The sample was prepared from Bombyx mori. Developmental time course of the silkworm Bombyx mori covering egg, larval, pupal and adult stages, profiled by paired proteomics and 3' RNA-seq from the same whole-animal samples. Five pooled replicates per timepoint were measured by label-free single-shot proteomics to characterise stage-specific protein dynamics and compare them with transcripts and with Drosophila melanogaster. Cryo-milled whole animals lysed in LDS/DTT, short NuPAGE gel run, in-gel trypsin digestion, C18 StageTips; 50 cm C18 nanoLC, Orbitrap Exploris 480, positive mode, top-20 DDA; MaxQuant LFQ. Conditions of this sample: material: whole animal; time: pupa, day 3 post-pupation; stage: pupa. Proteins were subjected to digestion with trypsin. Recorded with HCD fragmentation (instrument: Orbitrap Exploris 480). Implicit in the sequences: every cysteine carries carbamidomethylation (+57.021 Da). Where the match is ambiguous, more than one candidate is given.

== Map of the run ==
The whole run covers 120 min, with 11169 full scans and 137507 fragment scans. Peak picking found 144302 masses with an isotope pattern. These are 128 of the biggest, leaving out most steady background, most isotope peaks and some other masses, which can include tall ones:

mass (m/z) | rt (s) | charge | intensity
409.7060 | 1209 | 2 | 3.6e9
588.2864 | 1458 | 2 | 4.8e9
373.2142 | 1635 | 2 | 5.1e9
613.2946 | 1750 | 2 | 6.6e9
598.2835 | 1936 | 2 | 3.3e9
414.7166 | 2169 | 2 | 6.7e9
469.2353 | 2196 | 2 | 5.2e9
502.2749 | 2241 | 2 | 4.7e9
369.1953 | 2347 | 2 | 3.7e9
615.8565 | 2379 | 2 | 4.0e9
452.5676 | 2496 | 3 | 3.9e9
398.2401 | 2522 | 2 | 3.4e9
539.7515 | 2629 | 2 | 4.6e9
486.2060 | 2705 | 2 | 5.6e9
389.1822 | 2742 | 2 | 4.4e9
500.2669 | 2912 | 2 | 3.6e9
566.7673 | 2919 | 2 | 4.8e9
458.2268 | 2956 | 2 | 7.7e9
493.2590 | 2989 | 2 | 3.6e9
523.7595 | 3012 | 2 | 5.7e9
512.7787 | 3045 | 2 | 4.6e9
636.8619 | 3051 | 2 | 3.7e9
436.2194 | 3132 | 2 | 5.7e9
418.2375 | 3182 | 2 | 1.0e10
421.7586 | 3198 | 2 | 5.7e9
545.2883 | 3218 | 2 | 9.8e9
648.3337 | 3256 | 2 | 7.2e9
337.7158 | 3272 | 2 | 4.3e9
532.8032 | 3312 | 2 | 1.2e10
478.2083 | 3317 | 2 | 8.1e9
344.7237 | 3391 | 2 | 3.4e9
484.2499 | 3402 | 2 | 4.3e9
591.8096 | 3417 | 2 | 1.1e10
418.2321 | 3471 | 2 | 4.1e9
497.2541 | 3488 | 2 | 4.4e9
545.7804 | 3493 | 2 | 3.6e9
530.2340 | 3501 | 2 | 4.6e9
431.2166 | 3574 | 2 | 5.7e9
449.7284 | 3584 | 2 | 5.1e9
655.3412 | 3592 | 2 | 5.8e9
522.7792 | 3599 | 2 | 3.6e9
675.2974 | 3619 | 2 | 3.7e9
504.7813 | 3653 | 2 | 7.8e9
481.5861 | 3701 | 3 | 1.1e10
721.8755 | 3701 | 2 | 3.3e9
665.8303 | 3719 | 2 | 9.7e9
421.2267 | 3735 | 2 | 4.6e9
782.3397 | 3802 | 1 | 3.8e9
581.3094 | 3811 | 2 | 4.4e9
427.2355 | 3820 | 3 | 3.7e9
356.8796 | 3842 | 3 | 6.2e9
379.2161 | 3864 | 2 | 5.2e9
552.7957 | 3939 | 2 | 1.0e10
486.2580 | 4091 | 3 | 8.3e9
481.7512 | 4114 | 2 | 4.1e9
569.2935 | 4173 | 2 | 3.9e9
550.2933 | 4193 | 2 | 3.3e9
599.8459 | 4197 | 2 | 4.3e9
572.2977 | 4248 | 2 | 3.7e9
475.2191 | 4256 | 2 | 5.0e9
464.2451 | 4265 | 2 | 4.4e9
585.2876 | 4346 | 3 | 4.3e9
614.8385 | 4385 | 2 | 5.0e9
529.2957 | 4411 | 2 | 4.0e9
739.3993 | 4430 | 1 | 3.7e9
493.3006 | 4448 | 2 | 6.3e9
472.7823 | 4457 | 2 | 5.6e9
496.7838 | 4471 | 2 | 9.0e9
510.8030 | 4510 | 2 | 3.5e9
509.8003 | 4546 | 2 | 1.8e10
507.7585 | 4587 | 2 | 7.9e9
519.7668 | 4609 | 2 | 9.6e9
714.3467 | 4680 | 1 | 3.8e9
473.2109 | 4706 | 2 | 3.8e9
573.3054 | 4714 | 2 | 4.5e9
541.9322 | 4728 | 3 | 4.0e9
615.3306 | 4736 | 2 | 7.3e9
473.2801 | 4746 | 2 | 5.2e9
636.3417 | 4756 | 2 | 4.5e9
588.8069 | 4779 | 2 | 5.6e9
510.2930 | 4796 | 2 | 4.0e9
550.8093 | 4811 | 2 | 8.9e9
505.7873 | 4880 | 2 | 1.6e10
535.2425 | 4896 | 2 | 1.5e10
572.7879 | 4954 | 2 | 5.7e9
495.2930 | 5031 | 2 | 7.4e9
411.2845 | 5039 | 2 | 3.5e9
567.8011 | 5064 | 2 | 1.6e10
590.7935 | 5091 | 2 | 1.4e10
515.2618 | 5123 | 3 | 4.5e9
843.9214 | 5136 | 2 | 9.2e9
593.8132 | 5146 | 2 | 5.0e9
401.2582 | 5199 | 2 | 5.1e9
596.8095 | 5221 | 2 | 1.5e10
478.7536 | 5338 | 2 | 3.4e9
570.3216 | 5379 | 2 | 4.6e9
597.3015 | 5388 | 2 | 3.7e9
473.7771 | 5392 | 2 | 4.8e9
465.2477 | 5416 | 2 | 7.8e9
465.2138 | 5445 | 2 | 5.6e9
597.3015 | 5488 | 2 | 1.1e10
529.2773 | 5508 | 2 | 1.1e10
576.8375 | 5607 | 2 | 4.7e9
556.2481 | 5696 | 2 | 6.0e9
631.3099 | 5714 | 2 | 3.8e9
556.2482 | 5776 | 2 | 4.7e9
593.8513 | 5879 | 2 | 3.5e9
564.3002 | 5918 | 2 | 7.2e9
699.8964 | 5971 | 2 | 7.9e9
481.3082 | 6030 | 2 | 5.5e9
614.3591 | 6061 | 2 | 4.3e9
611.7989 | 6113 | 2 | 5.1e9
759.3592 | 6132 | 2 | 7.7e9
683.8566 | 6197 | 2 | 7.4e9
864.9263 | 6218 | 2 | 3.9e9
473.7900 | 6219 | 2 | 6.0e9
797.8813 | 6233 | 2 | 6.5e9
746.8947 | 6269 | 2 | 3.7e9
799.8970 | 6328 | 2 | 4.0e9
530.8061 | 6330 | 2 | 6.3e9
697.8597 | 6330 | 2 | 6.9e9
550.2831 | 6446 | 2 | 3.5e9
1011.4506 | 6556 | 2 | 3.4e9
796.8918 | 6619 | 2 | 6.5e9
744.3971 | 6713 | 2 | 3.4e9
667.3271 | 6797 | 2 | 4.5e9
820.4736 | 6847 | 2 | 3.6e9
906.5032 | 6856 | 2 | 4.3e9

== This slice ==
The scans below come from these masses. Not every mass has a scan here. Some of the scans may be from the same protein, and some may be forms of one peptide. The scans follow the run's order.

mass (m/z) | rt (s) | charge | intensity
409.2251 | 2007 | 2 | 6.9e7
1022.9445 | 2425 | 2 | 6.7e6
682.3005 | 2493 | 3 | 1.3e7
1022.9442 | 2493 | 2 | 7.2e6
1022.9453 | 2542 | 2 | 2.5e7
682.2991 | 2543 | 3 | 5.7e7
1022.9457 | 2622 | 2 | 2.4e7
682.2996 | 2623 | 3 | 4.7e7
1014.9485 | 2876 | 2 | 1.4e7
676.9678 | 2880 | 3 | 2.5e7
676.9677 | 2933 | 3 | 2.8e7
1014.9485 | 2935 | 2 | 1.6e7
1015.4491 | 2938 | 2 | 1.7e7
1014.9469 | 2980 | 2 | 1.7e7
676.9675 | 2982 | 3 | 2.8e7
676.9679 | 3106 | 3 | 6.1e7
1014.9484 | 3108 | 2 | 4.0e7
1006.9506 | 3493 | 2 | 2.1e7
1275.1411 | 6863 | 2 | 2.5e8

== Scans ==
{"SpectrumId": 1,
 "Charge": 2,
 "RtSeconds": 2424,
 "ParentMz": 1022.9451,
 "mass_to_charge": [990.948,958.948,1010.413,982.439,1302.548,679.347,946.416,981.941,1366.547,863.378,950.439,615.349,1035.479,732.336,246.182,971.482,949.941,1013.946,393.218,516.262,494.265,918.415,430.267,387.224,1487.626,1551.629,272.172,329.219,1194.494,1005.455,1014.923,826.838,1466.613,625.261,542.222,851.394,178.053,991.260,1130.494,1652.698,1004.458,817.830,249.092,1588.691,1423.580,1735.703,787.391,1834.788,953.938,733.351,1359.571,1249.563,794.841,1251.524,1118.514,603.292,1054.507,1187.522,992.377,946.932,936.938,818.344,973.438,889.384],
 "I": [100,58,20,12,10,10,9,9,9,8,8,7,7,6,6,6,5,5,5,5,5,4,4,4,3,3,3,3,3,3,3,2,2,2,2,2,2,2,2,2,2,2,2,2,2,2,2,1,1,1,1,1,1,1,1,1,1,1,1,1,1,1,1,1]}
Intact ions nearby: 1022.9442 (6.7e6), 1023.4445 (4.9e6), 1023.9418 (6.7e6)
Peak assignments: 246.18 -> y2, 329.22 -> y3-CH4SO, 393.22 -> y3, 430.27 -> y4-CH4SO, 494.27 -> y4, 516.26 -> b4, 542.22 -> PSGDGQ internal, 603.29 -> b5, 615.35 -> y6-CH4SO, 679.35 -> y6, 732.34 -> b6, 817.83 -> b15-H2O++, 826.84 -> b15++, 851.39 -> y8, 863.38 -> b7, 946.42 -> b8-CH4SO, 971.48 -> y10-CH4SO, 990.95 -> p-CH4SO++, 1010.41 -> b8, 1013.95 -> p-H2O++, 1035.48 -> y10, 1118.51 -> y11-CH4SO, 1130.49 -> b10-CH4SO, 1187.52 -> b11-CH4SO, 1194.49 -> b10, 1249.56 -> y12-CH4SO, 1251.52 -> b11, 1302.55 -> b12-CH4SO, 1359.57 -> b13-CH4SO, 1366.55 -> b12, 1423.58 -> b13, 1487.63 -> b14-CH4SO, 1551.63 -> b14, 1735.70 -> b16-CH4SO, 1834.79 -> b17-CH4SO
Top hit: RVMESEMM[Oxidation]PSGDGQTM[Oxidation]VK
Conf.: 0.98
Protein: Sex-specific storage-protein 1 (SP1, P09179)

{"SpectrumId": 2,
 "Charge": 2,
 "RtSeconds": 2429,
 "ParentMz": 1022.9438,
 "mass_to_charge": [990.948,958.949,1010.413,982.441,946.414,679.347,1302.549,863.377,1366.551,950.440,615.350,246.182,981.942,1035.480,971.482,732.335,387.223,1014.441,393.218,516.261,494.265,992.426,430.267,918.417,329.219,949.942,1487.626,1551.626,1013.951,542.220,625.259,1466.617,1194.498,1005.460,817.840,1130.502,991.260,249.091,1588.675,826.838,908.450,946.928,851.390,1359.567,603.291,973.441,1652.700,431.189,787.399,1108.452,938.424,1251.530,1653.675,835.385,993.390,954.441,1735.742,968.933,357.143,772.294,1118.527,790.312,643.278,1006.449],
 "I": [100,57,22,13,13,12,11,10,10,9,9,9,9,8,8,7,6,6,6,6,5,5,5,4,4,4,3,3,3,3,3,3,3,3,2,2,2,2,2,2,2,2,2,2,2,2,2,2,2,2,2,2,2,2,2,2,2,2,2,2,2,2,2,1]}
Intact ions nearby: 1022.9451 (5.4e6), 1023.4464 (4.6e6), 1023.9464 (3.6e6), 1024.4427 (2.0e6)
Same precursor as scan 1 and at about the same time. Recurring here: that scan's b14, b15++, y2, y3, y4, y6, y8 and y10.
Peak assignments: 246.18 -> y2, 329.22 -> y3-CH4SO, 357.14 -> PSGD internal, 393.22 -> y3, 430.27 -> y4-CH4SO, 494.27 -> y4, 516.26 -> b4, 542.22 -> PSGDGQ internal, 603.29 -> b5, 615.35 -> y6-CH4SO, 679.35 -> y6, 732.34 -> b6, 787.40 -> y8-CH4SO, 817.84 -> b15-H2O++, 826.84 -> b15++, 835.39 -> a7, 851.39 -> y8, 863.38 -> b7, 938.42 -> y9, 946.41 -> b8-CH4SO, 971.48 -> y10-CH4SO, 990.95 -> p-CH4SO++, 993.39 -> b8-NH3, 1010.41 -> b8, 1013.95 -> p-H2O++, 1014.44 -> p-NH3++, 1035.48 -> y10, 1130.50 -> b10-CH4SO, 1194.50 -> b10, 1251.53 -> b11, 1302.55 -> b12-CH4SO, 1359.57 -> b13-CH4SO, 1366.55 -> b12, 1487.63 -> b14-CH4SO, 1551.63 -> b14, 1588.68 -> b15-CH4SO
Top hit: RVMESEMM[Oxidation]PSGDGQTM[Oxidation]VK
Conf.: 0.98
Protein: Sex-specific storage-protein 1 (SP1, P09179)

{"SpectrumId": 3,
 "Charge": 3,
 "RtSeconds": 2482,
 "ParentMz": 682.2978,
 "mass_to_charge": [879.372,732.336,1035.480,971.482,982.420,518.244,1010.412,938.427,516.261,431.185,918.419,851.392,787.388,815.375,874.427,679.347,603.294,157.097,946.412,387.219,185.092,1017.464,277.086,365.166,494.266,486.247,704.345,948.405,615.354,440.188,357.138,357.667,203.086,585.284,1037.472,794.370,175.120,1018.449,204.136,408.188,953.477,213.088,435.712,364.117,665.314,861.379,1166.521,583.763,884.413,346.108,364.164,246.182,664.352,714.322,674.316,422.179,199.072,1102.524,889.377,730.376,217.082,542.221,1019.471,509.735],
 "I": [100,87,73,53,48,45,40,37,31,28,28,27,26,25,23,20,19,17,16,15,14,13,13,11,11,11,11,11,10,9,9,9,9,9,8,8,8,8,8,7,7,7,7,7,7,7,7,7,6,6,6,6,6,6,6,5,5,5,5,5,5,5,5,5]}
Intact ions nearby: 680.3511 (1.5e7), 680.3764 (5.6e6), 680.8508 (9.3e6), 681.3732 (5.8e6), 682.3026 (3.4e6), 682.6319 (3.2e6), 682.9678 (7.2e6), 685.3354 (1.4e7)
Same neutral mass as scan 2, in a different charge state. A modification may sit on another residue here, which would move the fragments between the two sites. Shared peaks include that scan's b6, b8, y2, y4, y6, y8, y9 and y10.
Peak assignments: 157.10 -> PS-CO internal, 185.09 -> PS internal, 199.07 -> ES-H2O internal, 217.08 -> ES internal, 246.18 -> y2, 277.09 -> EM[Oxidation] internal, 346.11 -> SEM[Oxidation]-H2O internal, 357.67 -> b6-H2O++, 364.12 -> SEM[Oxidation] internal, 387.22 -> b3, 431.19 -> b7-H2O++, 440.19 -> b7++, 486.25 -> y10-CH4SO++, 494.27 -> y4, 509.74 -> y10-NH3++, 516.26 -> b4, 518.24 -> y10++, 542.22 -> PSGDGQ internal, 583.76 -> y11++, 585.28 -> b5-H2O, 603.29 -> b5, 679.35 -> y6, 704.35 -> a6, 714.32 -> b6-H2O, 730.38 -> y7-CH4SO, 732.34 -> b6, 794.37 -> y7, 815.38 -> b7-CH4SO, 851.39 -> y8, 874.43 -> y9-CH4SO, 879.37 -> b7, 938.43 -> y9, 946.41 -> b8-CH4SO, 971.48 -> y10-CH4SO, 982.42 -> a8, 1010.41 -> b8, 1017.46 -> y10-H2O, 1018.45 -> y10-NH3, 1035.48 -> y10, 1102.52 -> y11-CH4SO, 1166.52 -> y11
Top hit: RVMESEM[Oxidation]MPSGDGQTM[Oxidation]VK
Conf.: 0.99
Protein: Sex-specific storage-protein 1 (SP1, P09179)

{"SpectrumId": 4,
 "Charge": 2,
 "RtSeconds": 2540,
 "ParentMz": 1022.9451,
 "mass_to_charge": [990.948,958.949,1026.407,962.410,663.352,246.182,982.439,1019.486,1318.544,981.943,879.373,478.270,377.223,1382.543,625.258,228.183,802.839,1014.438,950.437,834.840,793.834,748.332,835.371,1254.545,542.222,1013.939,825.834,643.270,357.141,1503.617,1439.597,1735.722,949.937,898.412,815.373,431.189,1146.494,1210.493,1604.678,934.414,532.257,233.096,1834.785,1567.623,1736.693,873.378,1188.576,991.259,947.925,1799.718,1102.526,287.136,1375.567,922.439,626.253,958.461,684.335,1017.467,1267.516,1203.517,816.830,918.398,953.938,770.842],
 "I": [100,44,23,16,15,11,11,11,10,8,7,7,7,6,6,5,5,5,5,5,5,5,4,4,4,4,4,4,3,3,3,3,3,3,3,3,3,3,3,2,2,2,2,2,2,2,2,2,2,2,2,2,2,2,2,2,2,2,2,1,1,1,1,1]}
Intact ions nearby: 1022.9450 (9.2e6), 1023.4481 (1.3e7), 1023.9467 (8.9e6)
Peak assignments: 228.18 -> a2, 246.18 -> y2, 287.14 -> GQT internal, 357.14 -> PSGD internal, 377.22 -> y3, 478.27 -> y4, 532.26 -> b4, 542.22 -> PSGDGQ internal, 625.26 -> b11-H2O++, 663.35 -> y6, 684.34 -> b6-CH4SO, 748.33 -> b6, 815.37 -> b7-CH4SO, 825.83 -> b15-H2O++, 834.84 -> b15++, 879.37 -> b7, 922.44 -> y9, 962.41 -> b8-CH4SO, 990.95 -> p-CH4SO++, 1013.94 -> p-H2O++, 1014.44 -> p-NH3++, 1019.49 -> y10, 1026.41 -> b8, 1102.53 -> y11-CH4SO, 1146.49 -> b10-CH4SO, 1203.52 -> b11-CH4SO, 1210.49 -> b10, 1267.52 -> b11, 1318.54 -> b12-CH4SO, 1375.57 -> b13-CH4SO, 1382.54 -> b12, 1503.62 -> b14-CH4SO, 1567.62 -> b14, 1604.68 -> b15-CH4SO, 1735.72 -> b16-CH4SO, 1799.72 -> b16, 1834.79 -> b17-CH4SO
Top hit: RVM[Oxidation]ESEMM[Oxidation]PSGDGQTMVK
Conf.: 0.98
Protein: Sex-specific storage-protein 1 (SP1, P09179)

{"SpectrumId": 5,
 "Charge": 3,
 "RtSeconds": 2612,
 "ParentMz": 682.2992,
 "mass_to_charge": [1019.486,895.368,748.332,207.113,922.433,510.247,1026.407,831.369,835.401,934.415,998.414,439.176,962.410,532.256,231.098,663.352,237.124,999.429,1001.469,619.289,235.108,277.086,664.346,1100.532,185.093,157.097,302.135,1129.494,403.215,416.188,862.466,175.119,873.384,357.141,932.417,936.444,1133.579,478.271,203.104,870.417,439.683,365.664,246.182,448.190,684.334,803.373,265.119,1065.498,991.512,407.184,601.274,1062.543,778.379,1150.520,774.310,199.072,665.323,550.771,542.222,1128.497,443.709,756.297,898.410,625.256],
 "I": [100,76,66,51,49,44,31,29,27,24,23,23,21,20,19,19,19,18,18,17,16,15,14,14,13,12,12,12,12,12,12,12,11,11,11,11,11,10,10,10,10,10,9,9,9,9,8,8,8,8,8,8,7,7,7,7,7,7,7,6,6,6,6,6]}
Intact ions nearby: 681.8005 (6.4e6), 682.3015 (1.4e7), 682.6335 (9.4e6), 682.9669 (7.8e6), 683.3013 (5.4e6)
Same neutral mass as scan 4, in a different charge state. A modification may sit on another residue here, which would move the fragments between the two sites. The peaks in common include that scan's b4, b6, b8, y2, y4, y6, y9 and y10.
Peak assignments: 157.10 -> PS-CO internal, 185.09 -> PS internal, 246.18 -> y2, 277.09 -> M[Oxidation]E internal, 357.14 -> PSGD internal, 365.66 -> b6-H2O++, 403.22 -> b3, 448.19 -> b7++, 478.27 -> y4, 510.25 -> y10++, 532.26 -> b4, 542.22 -> PSGDGQ internal, 601.27 -> b5-H2O, 619.29 -> b5, 625.26 -> b11-H2O++, 663.35 -> y6, 684.33 -> b6-CH4SO, 748.33 -> b6, 778.38 -> y7, 831.37 -> b7-CH4SO, 835.40 -> y8, 895.37 -> b7, 922.43 -> y9, 962.41 -> b8-CH4SO, 998.41 -> a8, 1001.47 -> y10-H2O, 1019.49 -> y10, 1026.41 -> b8, 1150.52 -> y11
Top hit: RVM[Oxidation]ESEM[Oxidation]MPSGDGQTMVK
Conf.: 0.99
Protein: Sex-specific storage-protein 1 (SP1, P09179)

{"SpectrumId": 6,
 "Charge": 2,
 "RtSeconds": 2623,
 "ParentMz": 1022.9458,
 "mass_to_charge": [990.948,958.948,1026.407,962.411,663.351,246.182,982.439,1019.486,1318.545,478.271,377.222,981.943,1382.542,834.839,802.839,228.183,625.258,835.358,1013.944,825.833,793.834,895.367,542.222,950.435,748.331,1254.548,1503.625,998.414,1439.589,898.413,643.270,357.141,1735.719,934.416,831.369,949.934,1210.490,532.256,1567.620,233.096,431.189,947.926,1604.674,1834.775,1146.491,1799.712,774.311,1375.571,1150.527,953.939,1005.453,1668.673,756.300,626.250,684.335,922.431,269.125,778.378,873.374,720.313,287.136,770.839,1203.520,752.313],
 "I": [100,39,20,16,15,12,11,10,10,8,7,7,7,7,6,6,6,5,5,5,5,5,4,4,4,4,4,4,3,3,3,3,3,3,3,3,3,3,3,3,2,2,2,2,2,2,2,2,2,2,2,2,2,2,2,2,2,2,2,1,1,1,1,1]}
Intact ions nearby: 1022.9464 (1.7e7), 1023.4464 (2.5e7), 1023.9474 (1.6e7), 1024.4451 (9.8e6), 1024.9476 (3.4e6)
Same neutral mass as scan 5, at another charge and at about the same time. The peaks in common include scan 5's b8, y2, y4, y6, y7, y9, y10 and y11.
Peak assignments: 228.18 -> a2, 246.18 -> y2, 269.13 -> GQT-H2O internal, 287.14 -> GQT internal, 357.14 -> PSGD internal, 377.22 -> y3, 478.27 -> y4, 532.26 -> b4, 542.22 -> PSGDGQ internal, 625.26 -> b11-H2O++, 663.35 -> y6, 684.34 -> b6-CH4SO, 748.33 -> b6, 778.38 -> y7, 825.83 -> b15-H2O++, 831.37 -> b7-CH4SO, 834.84 -> b15++, 895.37 -> b7, 922.43 -> y9, 962.41 -> b8-CH4SO, 990.95 -> p-CH4SO++, 998.41 -> a8, 1013.94 -> p-H2O++, 1019.49 -> y10, 1026.41 -> b8, 1146.49 -> b10-CH4SO, 1150.53 -> y11, 1203.52 -> b11-CH4SO, 1210.49 -> b10, 1318.55 -> b12-CH4SO, 1375.57 -> b13-CH4SO, 1382.54 -> b12, 1503.63 -> b14-CH4SO, 1567.62 -> b14, 1604.67 -> b15-CH4SO, 1668.67 -> b15, 1735.72 -> b16-CH4SO, 1799.71 -> b16, 1834.78 -> b17-CH4SO
Top hit: RVM[Oxidation]ESEM[Oxidation]MPSGDGQTMVK
Conf.: 0.99
Protein: Sex-specific storage-protein 1 (SP1, P09179)

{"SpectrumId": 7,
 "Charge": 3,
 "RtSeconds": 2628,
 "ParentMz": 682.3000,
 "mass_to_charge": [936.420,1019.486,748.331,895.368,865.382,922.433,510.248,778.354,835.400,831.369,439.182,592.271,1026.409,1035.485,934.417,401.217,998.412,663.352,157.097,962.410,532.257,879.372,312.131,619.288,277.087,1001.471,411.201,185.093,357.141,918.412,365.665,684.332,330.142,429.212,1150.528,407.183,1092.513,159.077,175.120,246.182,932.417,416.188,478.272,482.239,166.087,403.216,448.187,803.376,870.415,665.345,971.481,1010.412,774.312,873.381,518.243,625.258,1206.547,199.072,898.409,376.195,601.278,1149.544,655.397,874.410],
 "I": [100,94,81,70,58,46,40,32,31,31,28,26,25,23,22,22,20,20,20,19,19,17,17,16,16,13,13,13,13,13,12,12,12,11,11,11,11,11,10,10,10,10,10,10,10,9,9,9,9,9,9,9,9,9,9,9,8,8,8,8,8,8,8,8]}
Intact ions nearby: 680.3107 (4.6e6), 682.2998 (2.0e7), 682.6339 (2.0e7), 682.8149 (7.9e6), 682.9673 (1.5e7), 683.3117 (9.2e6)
Same neutral mass as scan 6, in a different charge state and at about the same time. Shared peaks include that scan's b7, b8, y2, y4, y6, y9, y10 and y11.
Peak assignments: 157.10 -> PS-CO internal, 185.09 -> PS internal, 246.18 -> y2, 277.09 -> M[Oxidation]E internal, 357.14 -> PSGD internal, 365.67 -> b6-H2O++, 403.22 -> b3, 439.18 -> b7-H2O++, 448.19 -> b7++, 478.27 -> y4, 510.25 -> y10++, 532.26 -> b4, 601.28 -> b5-H2O, 619.29 -> b5, 625.26 -> b11-H2O++, 663.35 -> y6, 684.33 -> b6-CH4SO, 748.33 -> b6, 831.37 -> b7-CH4SO, 835.40 -> y8, 895.37 -> b7, 922.43 -> y9, 962.41 -> b8-CH4SO, 998.41 -> a8, 1001.47 -> y10-H2O, 1019.49 -> y10, 1026.41 -> b8, 1150.53 -> y11
Top hit: RVM[Oxidation]ESEM[Oxidation]MPSGDGQTMVK
Conf.: 0.98
Protein: Sex-specific storage-protein 1 (SP1, P09179)
Probably mixed in: TGGGGVASWSESNR, 2+, precursor 682.81. Ions: 159.08 -> b2, 175.12 -> y1, 330.14 -> b5, 376.20 -> y3, 429.21 -> b6, 592.27 -> y5, 778.35 -> y6, 865.38 -> y7, 936.42 -> y8, 1035.49 -> y9, 1092.51 -> y10, 1206.55 -> y12

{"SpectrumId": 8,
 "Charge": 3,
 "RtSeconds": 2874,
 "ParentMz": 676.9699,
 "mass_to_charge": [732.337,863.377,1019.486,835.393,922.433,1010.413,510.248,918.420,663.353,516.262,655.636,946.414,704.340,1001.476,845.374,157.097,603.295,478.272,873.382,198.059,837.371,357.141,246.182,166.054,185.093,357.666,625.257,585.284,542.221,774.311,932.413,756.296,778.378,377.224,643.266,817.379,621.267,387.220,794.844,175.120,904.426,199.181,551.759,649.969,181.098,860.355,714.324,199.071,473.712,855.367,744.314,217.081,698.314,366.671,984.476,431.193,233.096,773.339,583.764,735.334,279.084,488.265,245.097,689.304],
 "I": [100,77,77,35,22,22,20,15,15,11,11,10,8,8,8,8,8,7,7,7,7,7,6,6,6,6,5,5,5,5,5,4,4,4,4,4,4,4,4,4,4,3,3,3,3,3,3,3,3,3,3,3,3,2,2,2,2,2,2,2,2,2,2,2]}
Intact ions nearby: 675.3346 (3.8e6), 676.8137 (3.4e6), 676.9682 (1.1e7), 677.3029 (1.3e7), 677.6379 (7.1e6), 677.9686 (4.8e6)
Compared with scan 3, the neutral mass is about 15.98 Da lighter. The peaks in common include that scan's b3, b4, b5, b6, b8, y2 and y11++. Moved by the same mass: that scan's b7 to 863.38, y4 to 478.27, y6 to 663.35, y7 to 778.38, y8 to 835.39.
Peak assignments: 157.10 -> PS-CO internal, 185.09 -> PS internal, 199.07 -> ES-H2O internal, 217.08 -> ES internal, 233.10 -> TM internal, 245.10 -> M[Oxidation]P internal, 246.18 -> y2, 279.08 -> MM[Oxidation] internal, 357.14 -> PSGD internal, 357.67 -> b6-H2O++, 366.67 -> b6++, 377.22 -> y3, 387.22 -> b3, 478.27 -> y4, 488.27 -> a4, 510.25 -> y10++, 516.26 -> b4, 542.22 -> PSGDGQ internal, 583.76 -> y11++, 585.28 -> b5-H2O, 603.30 -> b5, 655.64 -> p-CH4SO+++, 663.35 -> y6, 704.34 -> a6, 714.32 -> b6-H2O, 732.34 -> b6, 778.38 -> y7, 835.39 -> y8, 845.37 -> b7-H2O, 863.38 -> b7, 904.43 -> y9-H2O, 922.43 -> y9, 946.41 -> b8-CH4SO, 1001.48 -> y10-H2O, 1010.41 -> b8, 1019.49 -> y10
Top hit: RVMESEMM[Oxidation]PSGDGQTMVK
Conf.: 0.99
Protein: Sex-specific storage-protein 1 (SP1, P09179)

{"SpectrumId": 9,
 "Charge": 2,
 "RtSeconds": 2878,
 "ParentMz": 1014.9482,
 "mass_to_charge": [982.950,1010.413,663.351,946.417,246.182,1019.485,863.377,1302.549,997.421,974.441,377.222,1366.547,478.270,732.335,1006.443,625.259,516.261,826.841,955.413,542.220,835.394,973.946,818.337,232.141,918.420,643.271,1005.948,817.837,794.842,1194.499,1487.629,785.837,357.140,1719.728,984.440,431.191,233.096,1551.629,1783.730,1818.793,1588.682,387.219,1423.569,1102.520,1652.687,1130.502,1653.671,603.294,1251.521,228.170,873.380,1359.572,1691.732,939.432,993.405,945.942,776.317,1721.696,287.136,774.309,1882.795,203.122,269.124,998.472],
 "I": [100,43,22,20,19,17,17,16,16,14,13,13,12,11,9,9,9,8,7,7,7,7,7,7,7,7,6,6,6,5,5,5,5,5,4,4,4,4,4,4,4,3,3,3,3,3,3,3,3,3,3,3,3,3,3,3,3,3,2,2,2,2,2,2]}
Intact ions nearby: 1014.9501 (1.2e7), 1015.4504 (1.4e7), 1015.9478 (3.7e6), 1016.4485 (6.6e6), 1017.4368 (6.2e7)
Same neutral mass as scan 8, in a different charge state and at about the same time. Recurring here: scan 8's b7, b8, y2, y3, y4, y6, y8 and y10.
Peak assignments: 228.17 -> y2-H2O, 233.10 -> TM internal, 246.18 -> y2, 269.12 -> GQT-H2O internal, 287.14 -> GQT internal, 357.14 -> PSGD internal, 377.22 -> y3, 387.22 -> b3, 478.27 -> y4, 516.26 -> b4, 542.22 -> PSGDGQ internal, 603.29 -> b5, 663.35 -> y6, 732.34 -> b6, 776.32 -> b14++, 817.84 -> b15-H2O++, 818.34 -> b15-H2O++ isotope, 826.84 -> b15++, 835.39 -> y8, 863.38 -> b7, 946.42 -> b8-CH4SO, 982.95 -> p-CH4SO++, 1005.95 -> p-H2O++, 1006.44 -> p-NH3++, 1010.41 -> b8, 1019.49 -> y10, 1102.52 -> y11-CH4SO, 1130.50 -> b10-CH4SO, 1194.50 -> b10, 1251.52 -> b11, 1302.55 -> b12-CH4SO, 1359.57 -> b13-CH4SO, 1366.55 -> b12, 1423.57 -> b13, 1487.63 -> b14-CH4SO, 1551.63 -> b14, 1588.68 -> b15-CH4SO, 1652.69 -> b15, 1719.73 -> b16-CH4SO, 1783.73 -> b16, 1818.79 -> b17-CH4SO, 1882.80 -> b17
Top hit: RVMESEMM[Oxidation]PSGDGQTMVK
Conf.: 0.98
Protein: Sex-specific storage-protein 1 (SP1, P09179)

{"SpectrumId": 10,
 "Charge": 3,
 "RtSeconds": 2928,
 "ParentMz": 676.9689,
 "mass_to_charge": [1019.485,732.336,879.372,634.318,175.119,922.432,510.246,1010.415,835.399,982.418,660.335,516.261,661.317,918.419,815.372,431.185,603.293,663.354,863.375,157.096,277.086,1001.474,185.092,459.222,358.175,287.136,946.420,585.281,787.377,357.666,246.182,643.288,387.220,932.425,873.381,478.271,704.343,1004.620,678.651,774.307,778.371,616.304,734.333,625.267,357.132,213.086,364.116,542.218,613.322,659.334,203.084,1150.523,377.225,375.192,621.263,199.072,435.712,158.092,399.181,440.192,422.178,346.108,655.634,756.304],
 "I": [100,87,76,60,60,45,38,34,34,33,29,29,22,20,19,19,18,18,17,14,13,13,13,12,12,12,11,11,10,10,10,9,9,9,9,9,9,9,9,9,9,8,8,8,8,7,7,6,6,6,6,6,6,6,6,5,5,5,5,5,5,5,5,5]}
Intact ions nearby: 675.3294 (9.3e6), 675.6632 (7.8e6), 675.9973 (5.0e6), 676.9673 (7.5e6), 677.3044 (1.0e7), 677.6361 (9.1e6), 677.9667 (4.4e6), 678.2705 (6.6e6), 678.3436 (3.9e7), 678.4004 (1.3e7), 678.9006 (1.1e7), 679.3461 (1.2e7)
Same precursor as scan 8. A modification may sit on another residue here, which would move the fragments between the two sites. Shared peaks include scan 8's y3, y4, y6, y7, y8, y9, y10 and y10++.
Peak assignments: 157.10 -> PS-CO internal, 185.09 -> PS internal, 246.18 -> y2, 277.09 -> EM[Oxidation] internal, 287.14 -> GQT internal, 346.11 -> SEM[Oxidation]-H2O internal, 357.67 -> b6-H2O++, 364.12 -> SEM[Oxidation] internal, 377.23 -> y3, 387.22 -> b3, 431.19 -> b7-H2O++, 440.19 -> b7++, 478.27 -> y4, 510.25 -> y10++, 516.26 -> b4, 585.28 -> b5-H2O, 603.29 -> b5, 655.63 -> p-CH4SO+++, 663.35 -> y6, 704.34 -> a6, 732.34 -> b6, 778.37 -> y7, 815.37 -> b7-CH4SO, 835.40 -> y8, 879.37 -> b7, 922.43 -> y9, 946.42 -> b8-CH4SO, 982.42 -> a8, 1001.47 -> y10-H2O, 1010.42 -> b8, 1019.49 -> y10, 1150.52 -> y11
Top hit: RVMESEM[Oxidation]MPSGDGQTMVK
Conf.: 0.98
Protein: Sex-specific storage-protein 1 (SP1, P09179)

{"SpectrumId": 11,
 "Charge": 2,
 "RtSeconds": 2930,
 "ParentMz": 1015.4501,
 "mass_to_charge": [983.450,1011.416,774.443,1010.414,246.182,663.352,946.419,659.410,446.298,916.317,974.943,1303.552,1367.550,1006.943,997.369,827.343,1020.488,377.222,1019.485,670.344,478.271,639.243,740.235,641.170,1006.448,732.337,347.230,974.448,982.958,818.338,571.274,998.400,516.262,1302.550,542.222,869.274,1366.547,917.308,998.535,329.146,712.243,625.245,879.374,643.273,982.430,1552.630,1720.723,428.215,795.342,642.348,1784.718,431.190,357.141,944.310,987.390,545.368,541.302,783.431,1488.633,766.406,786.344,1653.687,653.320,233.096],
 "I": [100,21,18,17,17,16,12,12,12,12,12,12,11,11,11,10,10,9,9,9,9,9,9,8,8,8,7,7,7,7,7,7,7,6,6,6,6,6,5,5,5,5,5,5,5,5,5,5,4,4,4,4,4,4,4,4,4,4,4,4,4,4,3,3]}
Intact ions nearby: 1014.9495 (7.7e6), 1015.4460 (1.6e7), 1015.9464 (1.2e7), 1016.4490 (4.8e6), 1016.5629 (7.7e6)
Peak assignments: 246.18 -> y2, 357.14 -> PSGD internal, 377.22 -> y3, 478.27 -> y4, 516.26 -> b4, 542.22 -> PSGDGQ internal, 663.35 -> y6, 732.34 -> b6, 879.37 -> b7, 946.42 -> b8-CH4SO, 1010.41 -> b8, 1011.42 -> b8 isotope, 1019.49 -> y10, 1020.49 -> y10 isotope, 1302.55 -> b12-CH4SO, 1303.55 -> b12-CH4SO isotope, 1366.55 -> b12, 1367.55 -> b12 isotope
Top hit: RVMESEM[Oxidation]MPSGDGQTMVK via the M+1 peak
Conf.: 0.85
Protein: Sex-specific storage-protein 1 (SP1, P09179)

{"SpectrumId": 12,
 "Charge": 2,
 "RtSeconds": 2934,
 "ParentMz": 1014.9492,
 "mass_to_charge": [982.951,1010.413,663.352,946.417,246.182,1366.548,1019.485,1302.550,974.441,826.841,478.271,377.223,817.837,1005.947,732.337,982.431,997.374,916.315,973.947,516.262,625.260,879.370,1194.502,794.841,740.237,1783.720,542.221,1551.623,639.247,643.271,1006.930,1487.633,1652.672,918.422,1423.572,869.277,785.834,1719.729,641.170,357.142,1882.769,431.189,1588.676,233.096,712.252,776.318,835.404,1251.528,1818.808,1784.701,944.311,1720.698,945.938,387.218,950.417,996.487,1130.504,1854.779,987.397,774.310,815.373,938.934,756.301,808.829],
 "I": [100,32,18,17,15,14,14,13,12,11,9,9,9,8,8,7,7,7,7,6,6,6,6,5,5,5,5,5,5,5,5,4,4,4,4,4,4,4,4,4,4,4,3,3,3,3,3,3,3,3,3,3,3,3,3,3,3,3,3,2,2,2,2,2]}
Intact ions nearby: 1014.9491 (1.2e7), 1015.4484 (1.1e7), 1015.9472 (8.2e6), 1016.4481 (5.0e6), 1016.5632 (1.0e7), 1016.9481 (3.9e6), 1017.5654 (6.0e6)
The same neutral mass as scan 10, in a different charge state and at about the same time. Recurring here: that scan's b7, b8, y2, y3, y4, y6, y8 and y10.
Peak assignments: 233.10 -> TM internal, 246.18 -> y2, 357.14 -> PSGD internal, 377.22 -> y3, 387.22 -> b3, 478.27 -> y4, 516.26 -> b4, 542.22 -> PSGDGQ internal, 663.35 -> y6, 732.34 -> b6, 776.32 -> b14++, 815.37 -> b7-CH4SO, 817.84 -> b15-H2O++, 826.84 -> b15++, 835.40 -> y8, 879.37 -> b7, 946.42 -> b8-CH4SO, 982.95 -> p-CH4SO++, 1005.95 -> p-H2O++, 1010.41 -> b8, 1019.49 -> y10, 1130.50 -> b10-CH4SO, 1194.50 -> b10, 1251.53 -> b11, 1302.55 -> b12-CH4SO, 1366.55 -> b12, 1423.57 -> b13, 1487.63 -> b14-CH4SO, 1551.62 -> b14, 1588.68 -> b15-CH4SO, 1652.67 -> b15, 1719.73 -> b16-CH4SO, 1783.72 -> b16, 1854.78 -> y17-H2O
Top hit: RVMESEM[Oxidation]MPSGDGQTMVK
Conf.: 0.95
Protein: Sex-specific storage-protein 1 (SP1, P09179)

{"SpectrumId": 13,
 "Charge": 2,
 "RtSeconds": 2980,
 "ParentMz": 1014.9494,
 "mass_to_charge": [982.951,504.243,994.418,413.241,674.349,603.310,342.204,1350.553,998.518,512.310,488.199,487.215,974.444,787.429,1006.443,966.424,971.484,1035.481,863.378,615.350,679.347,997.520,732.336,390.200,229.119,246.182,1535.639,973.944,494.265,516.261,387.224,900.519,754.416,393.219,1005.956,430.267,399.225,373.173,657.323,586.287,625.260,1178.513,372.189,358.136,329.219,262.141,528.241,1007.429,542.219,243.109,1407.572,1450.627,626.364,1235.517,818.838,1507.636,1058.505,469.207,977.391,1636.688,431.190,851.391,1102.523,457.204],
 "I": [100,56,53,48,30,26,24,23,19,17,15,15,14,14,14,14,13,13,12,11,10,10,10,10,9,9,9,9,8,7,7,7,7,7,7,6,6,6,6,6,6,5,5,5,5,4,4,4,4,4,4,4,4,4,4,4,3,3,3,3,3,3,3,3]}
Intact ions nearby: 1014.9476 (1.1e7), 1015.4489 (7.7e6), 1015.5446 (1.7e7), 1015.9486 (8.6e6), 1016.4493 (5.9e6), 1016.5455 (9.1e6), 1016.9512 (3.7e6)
Same precursor as scan 12. A modification may sit on another residue here, which would move the fragments between the two sites. Shared peaks include that scan's b3, b4, b6 and y2.
Peak assignments: 246.18 -> y2, 329.22 -> y3-CH4SO, 358.14 -> GDGQ internal, 387.22 -> b3, 393.22 -> y3, 430.27 -> y4-CH4SO, 494.27 -> y4, 516.26 -> b4, 542.22 -> PSGDGQ internal, 615.35 -> y6-CH4SO, 679.35 -> y6, 732.34 -> b6, 818.84 -> b15++, 851.39 -> y8, 863.38 -> b7, 966.42 -> a8, 971.48 -> y10-CH4SO, 977.39 -> b8-NH3, 982.95 -> p-CH4SO++, 994.42 -> b8, 1005.96 -> p-H2O++, 1006.44 -> p-NH3++, 1035.48 -> y10, 1102.52 -> y11-CH4SO, 1178.51 -> b10, 1235.52 -> b11, 1350.55 -> b12, 1407.57 -> b13, 1507.64 -> a14, 1535.64 -> b14, 1636.69 -> b15
Top hit: RVMESEMMPSGDGQTM[Oxidation]VK
Conf.: 0.99
Protein: Sex-specific storage-protein 1 (SP1, P09179)

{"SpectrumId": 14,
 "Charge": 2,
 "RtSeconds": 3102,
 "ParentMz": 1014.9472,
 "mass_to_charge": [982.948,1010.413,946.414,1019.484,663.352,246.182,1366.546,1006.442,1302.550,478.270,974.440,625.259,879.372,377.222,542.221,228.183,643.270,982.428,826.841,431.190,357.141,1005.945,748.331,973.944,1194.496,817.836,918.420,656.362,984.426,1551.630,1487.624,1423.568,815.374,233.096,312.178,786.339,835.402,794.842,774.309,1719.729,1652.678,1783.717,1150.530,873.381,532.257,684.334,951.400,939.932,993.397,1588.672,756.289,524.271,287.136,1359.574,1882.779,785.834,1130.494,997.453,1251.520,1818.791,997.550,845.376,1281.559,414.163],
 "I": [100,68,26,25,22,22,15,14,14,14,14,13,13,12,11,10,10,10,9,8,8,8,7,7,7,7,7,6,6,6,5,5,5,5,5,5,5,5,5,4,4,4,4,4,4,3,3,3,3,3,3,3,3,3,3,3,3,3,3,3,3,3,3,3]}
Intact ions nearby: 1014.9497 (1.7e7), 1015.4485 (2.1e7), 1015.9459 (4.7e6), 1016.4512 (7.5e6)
Same precursor as scan 9, but 4 min later. A modification may sit on another residue here, which would move the fragments between the two sites. Shared peaks include scan 9's b16, b17, y2, y3, y4, y6, y8 and y10.
Peak assignments: 228.18 -> a2, 233.10 -> TM internal, 246.18 -> y2, 287.14 -> GQT internal, 357.14 -> PSGD internal, 377.22 -> y3, 414.16 -> PSGDG internal, 478.27 -> y4, 532.26 -> b4, 542.22 -> PSGDGQ internal, 663.35 -> y6, 684.33 -> b6-CH4SO, 748.33 -> b6, 815.37 -> b7-CH4SO, 817.84 -> b15-H2O++, 826.84 -> b15++, 835.40 -> y8, 879.37 -> b7, 946.41 -> b8-CH4SO, 982.95 -> p-CH4SO++, 1005.95 -> p-H2O++, 1006.44 -> p-NH3++, 1010.41 -> b8, 1019.48 -> y10, 1130.49 -> b10-CH4SO, 1150.53 -> y11, 1194.50 -> b10, 1251.52 -> b11, 1281.56 -> y12, 1302.55 -> b12-CH4SO, 1359.57 -> b13-CH4SO, 1366.55 -> b12, 1423.57 -> b13, 1487.62 -> b14-CH4SO, 1551.63 -> b14, 1588.67 -> b15-CH4SO, 1652.68 -> b15, 1783.72 -> b16, 1818.79 -> b17-CH4SO, 1882.78 -> b17
Top hit: RVM[Oxidation]ESEMMPSGDGQTMVK
Conf.: 0.99
Protein: Sex-specific storage-protein 1 (SP1, P09179)

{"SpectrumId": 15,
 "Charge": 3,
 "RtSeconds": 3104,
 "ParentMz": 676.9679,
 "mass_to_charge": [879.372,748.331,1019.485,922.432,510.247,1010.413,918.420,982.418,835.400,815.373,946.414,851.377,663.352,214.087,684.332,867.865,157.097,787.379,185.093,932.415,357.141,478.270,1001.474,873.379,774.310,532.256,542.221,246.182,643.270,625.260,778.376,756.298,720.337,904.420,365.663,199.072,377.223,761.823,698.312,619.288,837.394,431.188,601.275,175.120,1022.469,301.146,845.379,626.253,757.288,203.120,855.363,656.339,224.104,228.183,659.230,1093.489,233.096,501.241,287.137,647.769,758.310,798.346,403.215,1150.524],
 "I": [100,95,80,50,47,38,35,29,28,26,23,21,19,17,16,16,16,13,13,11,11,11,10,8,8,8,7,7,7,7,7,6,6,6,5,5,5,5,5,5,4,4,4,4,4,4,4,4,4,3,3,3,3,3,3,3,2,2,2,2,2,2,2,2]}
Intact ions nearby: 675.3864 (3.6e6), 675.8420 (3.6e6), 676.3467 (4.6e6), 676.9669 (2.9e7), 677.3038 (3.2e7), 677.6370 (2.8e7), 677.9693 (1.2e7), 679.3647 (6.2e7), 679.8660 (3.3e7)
The same neutral mass as scan 9, in a different charge state, but 4 min later. A modification may sit on another residue here, which would move the fragments between the two sites. Recurring here: scan 9's b8, y2, y3, y4, y6, y8 and y10.
Peak assignments: 157.10 -> PS-CO internal, 185.09 -> PS internal, 228.18 -> a2, 233.10 -> TM internal, 246.18 -> y2, 287.14 -> GQT internal, 301.15 -> b5-H2O++, 357.14 -> PSGD internal, 365.66 -> b6-H2O++, 377.22 -> y3, 403.22 -> b3, 431.19 -> b7-H2O++, 478.27 -> y4, 501.24 -> y10-H2O++, 510.25 -> y10++, 532.26 -> b4, 542.22 -> PSGDGQ internal, 601.28 -> b5-H2O, 619.29 -> b5, 663.35 -> y6, 684.33 -> b6-CH4SO, 720.34 -> a6, 748.33 -> b6, 778.38 -> y7, 815.37 -> b7-CH4SO, 835.40 -> y8, 851.38 -> a7, 879.37 -> b7, 904.42 -> y9-H2O, 922.43 -> y9, 946.41 -> b8-CH4SO, 982.42 -> a8, 1001.47 -> y10-H2O, 1010.41 -> b8, 1019.49 -> y10, 1150.52 -> y11
Top hit: RVM[Oxidation]ESEMMPSGDGQTMVK
Conf.: 0.99
Protein: Sex-specific storage-protein 1 (SP1, P09179)

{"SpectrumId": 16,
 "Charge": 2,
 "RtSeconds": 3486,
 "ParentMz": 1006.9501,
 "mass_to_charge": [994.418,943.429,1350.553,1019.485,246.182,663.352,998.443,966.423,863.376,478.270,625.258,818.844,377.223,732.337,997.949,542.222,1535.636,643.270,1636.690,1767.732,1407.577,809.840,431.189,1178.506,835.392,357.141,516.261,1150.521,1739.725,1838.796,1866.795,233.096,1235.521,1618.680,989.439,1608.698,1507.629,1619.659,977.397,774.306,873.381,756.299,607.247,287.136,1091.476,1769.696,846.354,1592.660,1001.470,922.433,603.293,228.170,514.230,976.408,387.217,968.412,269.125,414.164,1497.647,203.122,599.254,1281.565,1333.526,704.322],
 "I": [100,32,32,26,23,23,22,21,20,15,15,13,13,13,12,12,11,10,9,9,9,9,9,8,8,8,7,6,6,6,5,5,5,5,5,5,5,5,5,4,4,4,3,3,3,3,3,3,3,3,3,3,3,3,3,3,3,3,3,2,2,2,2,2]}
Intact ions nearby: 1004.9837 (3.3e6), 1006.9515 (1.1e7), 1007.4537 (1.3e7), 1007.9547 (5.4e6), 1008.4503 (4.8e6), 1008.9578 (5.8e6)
Compared with scan 14, the neutral mass is about 15.99 Da lighter. Recurring here: scan 14's y2, y3, y4, y6, y8, y10, y11 and y12. Moved by the same mass: scan 14's b4 to 516.26, b6 to 732.34, b7 to 863.38, b8 to 994.42, b10 to 1178.51.
Peak assignments: 228.17 -> y2-H2O, 233.10 -> TM internal, 246.18 -> y2, 269.13 -> GQT-H2O internal, 287.14 -> GQT internal, 357.14 -> PSGD internal, 377.22 -> y3, 387.22 -> b3, 414.16 -> PSGDG internal, 478.27 -> y4, 516.26 -> b4, 542.22 -> PSGDGQ internal, 603.29 -> b5, 663.35 -> y6, 732.34 -> b6, 809.84 -> b15-H2O++, 818.84 -> b15++, 835.39 -> y8, 846.35 -> b7-NH3, 863.38 -> b7, 922.43 -> y9, 966.42 -> a8, 976.41 -> b8-H2O, 977.40 -> b8-NH3, 994.42 -> b8, 997.95 -> p-H2O++, 998.44 -> p-NH3++, 1001.47 -> y10-H2O, 1019.49 -> y10, 1091.48 -> b9, 1150.52 -> y11, 1178.51 -> b10, 1235.52 -> b11, 1281.57 -> y12, 1333.53 -> b12-NH3, 1350.55 -> b12, 1407.58 -> b13, 1497.65 -> y14, 1507.63 -> a14, 1535.64 -> b14, 1618.68 -> b15-H2O, 1619.66 -> b15-NH3, 1636.69 -> b15, 1739.73 -> y16-H2O, 1767.73 -> b16, 1838.80 -> y17-H2O, 1866.80 -> b17
Top hit: RVMESEMMPSGDGQTMVK
Conf.: 0.99
Protein: Sex-specific storage-protein 1 (SP1, P09179)

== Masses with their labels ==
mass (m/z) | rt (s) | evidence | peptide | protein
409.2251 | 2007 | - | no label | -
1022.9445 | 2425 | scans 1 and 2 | RVMESEMM[Oxidation]PSGDGQTM[Oxidation]VK | SP1
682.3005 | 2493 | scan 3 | RVMESEM[Oxidation]MPSGDGQTM[Oxidation]VK | SP1
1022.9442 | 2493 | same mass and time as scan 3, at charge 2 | RVMESEM[Oxidation]MPSGDGQTM[Oxidation]VK | SP1
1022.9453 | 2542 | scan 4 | RVM[Oxidation]ESEMM[Oxidation]PSGDGQTMVK | SP1
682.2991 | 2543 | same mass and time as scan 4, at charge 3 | RVM[Oxidation]ESEMM[Oxidation]PSGDGQTMVK | SP1
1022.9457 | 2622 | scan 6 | RVM[Oxidation]ESEM[Oxidation]MPSGDGQTMVK | SP1
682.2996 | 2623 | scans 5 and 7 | RVM[Oxidation]ESEM[Oxidation]MPSGDGQTMVK | SP1
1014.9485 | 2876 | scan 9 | RVMESEMM[Oxidation]PSGDGQTMVK | SP1
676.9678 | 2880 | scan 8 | RVMESEMM[Oxidation]PSGDGQTMVK | SP1
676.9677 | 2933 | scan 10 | RVMESEM[Oxidation]MPSGDGQTMVK | SP1
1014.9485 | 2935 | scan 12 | RVMESEM[Oxidation]MPSGDGQTMVK | SP1
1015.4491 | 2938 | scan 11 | RVMESEM[Oxidation]MPSGDGQTMVK via the M+1 peak | SP1
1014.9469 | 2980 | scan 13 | RVMESEMMPSGDGQTM[Oxidation]VK | SP1
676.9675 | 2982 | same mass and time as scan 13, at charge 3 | RVMESEMMPSGDGQTM[Oxidation]VK | SP1
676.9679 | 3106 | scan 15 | RVM[Oxidation]ESEMMPSGDGQTMVK | SP1
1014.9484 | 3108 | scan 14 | RVM[Oxidation]ESEMMPSGDGQTMVK | SP1
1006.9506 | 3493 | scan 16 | RVMESEMMPSGDGQTMVK | SP1
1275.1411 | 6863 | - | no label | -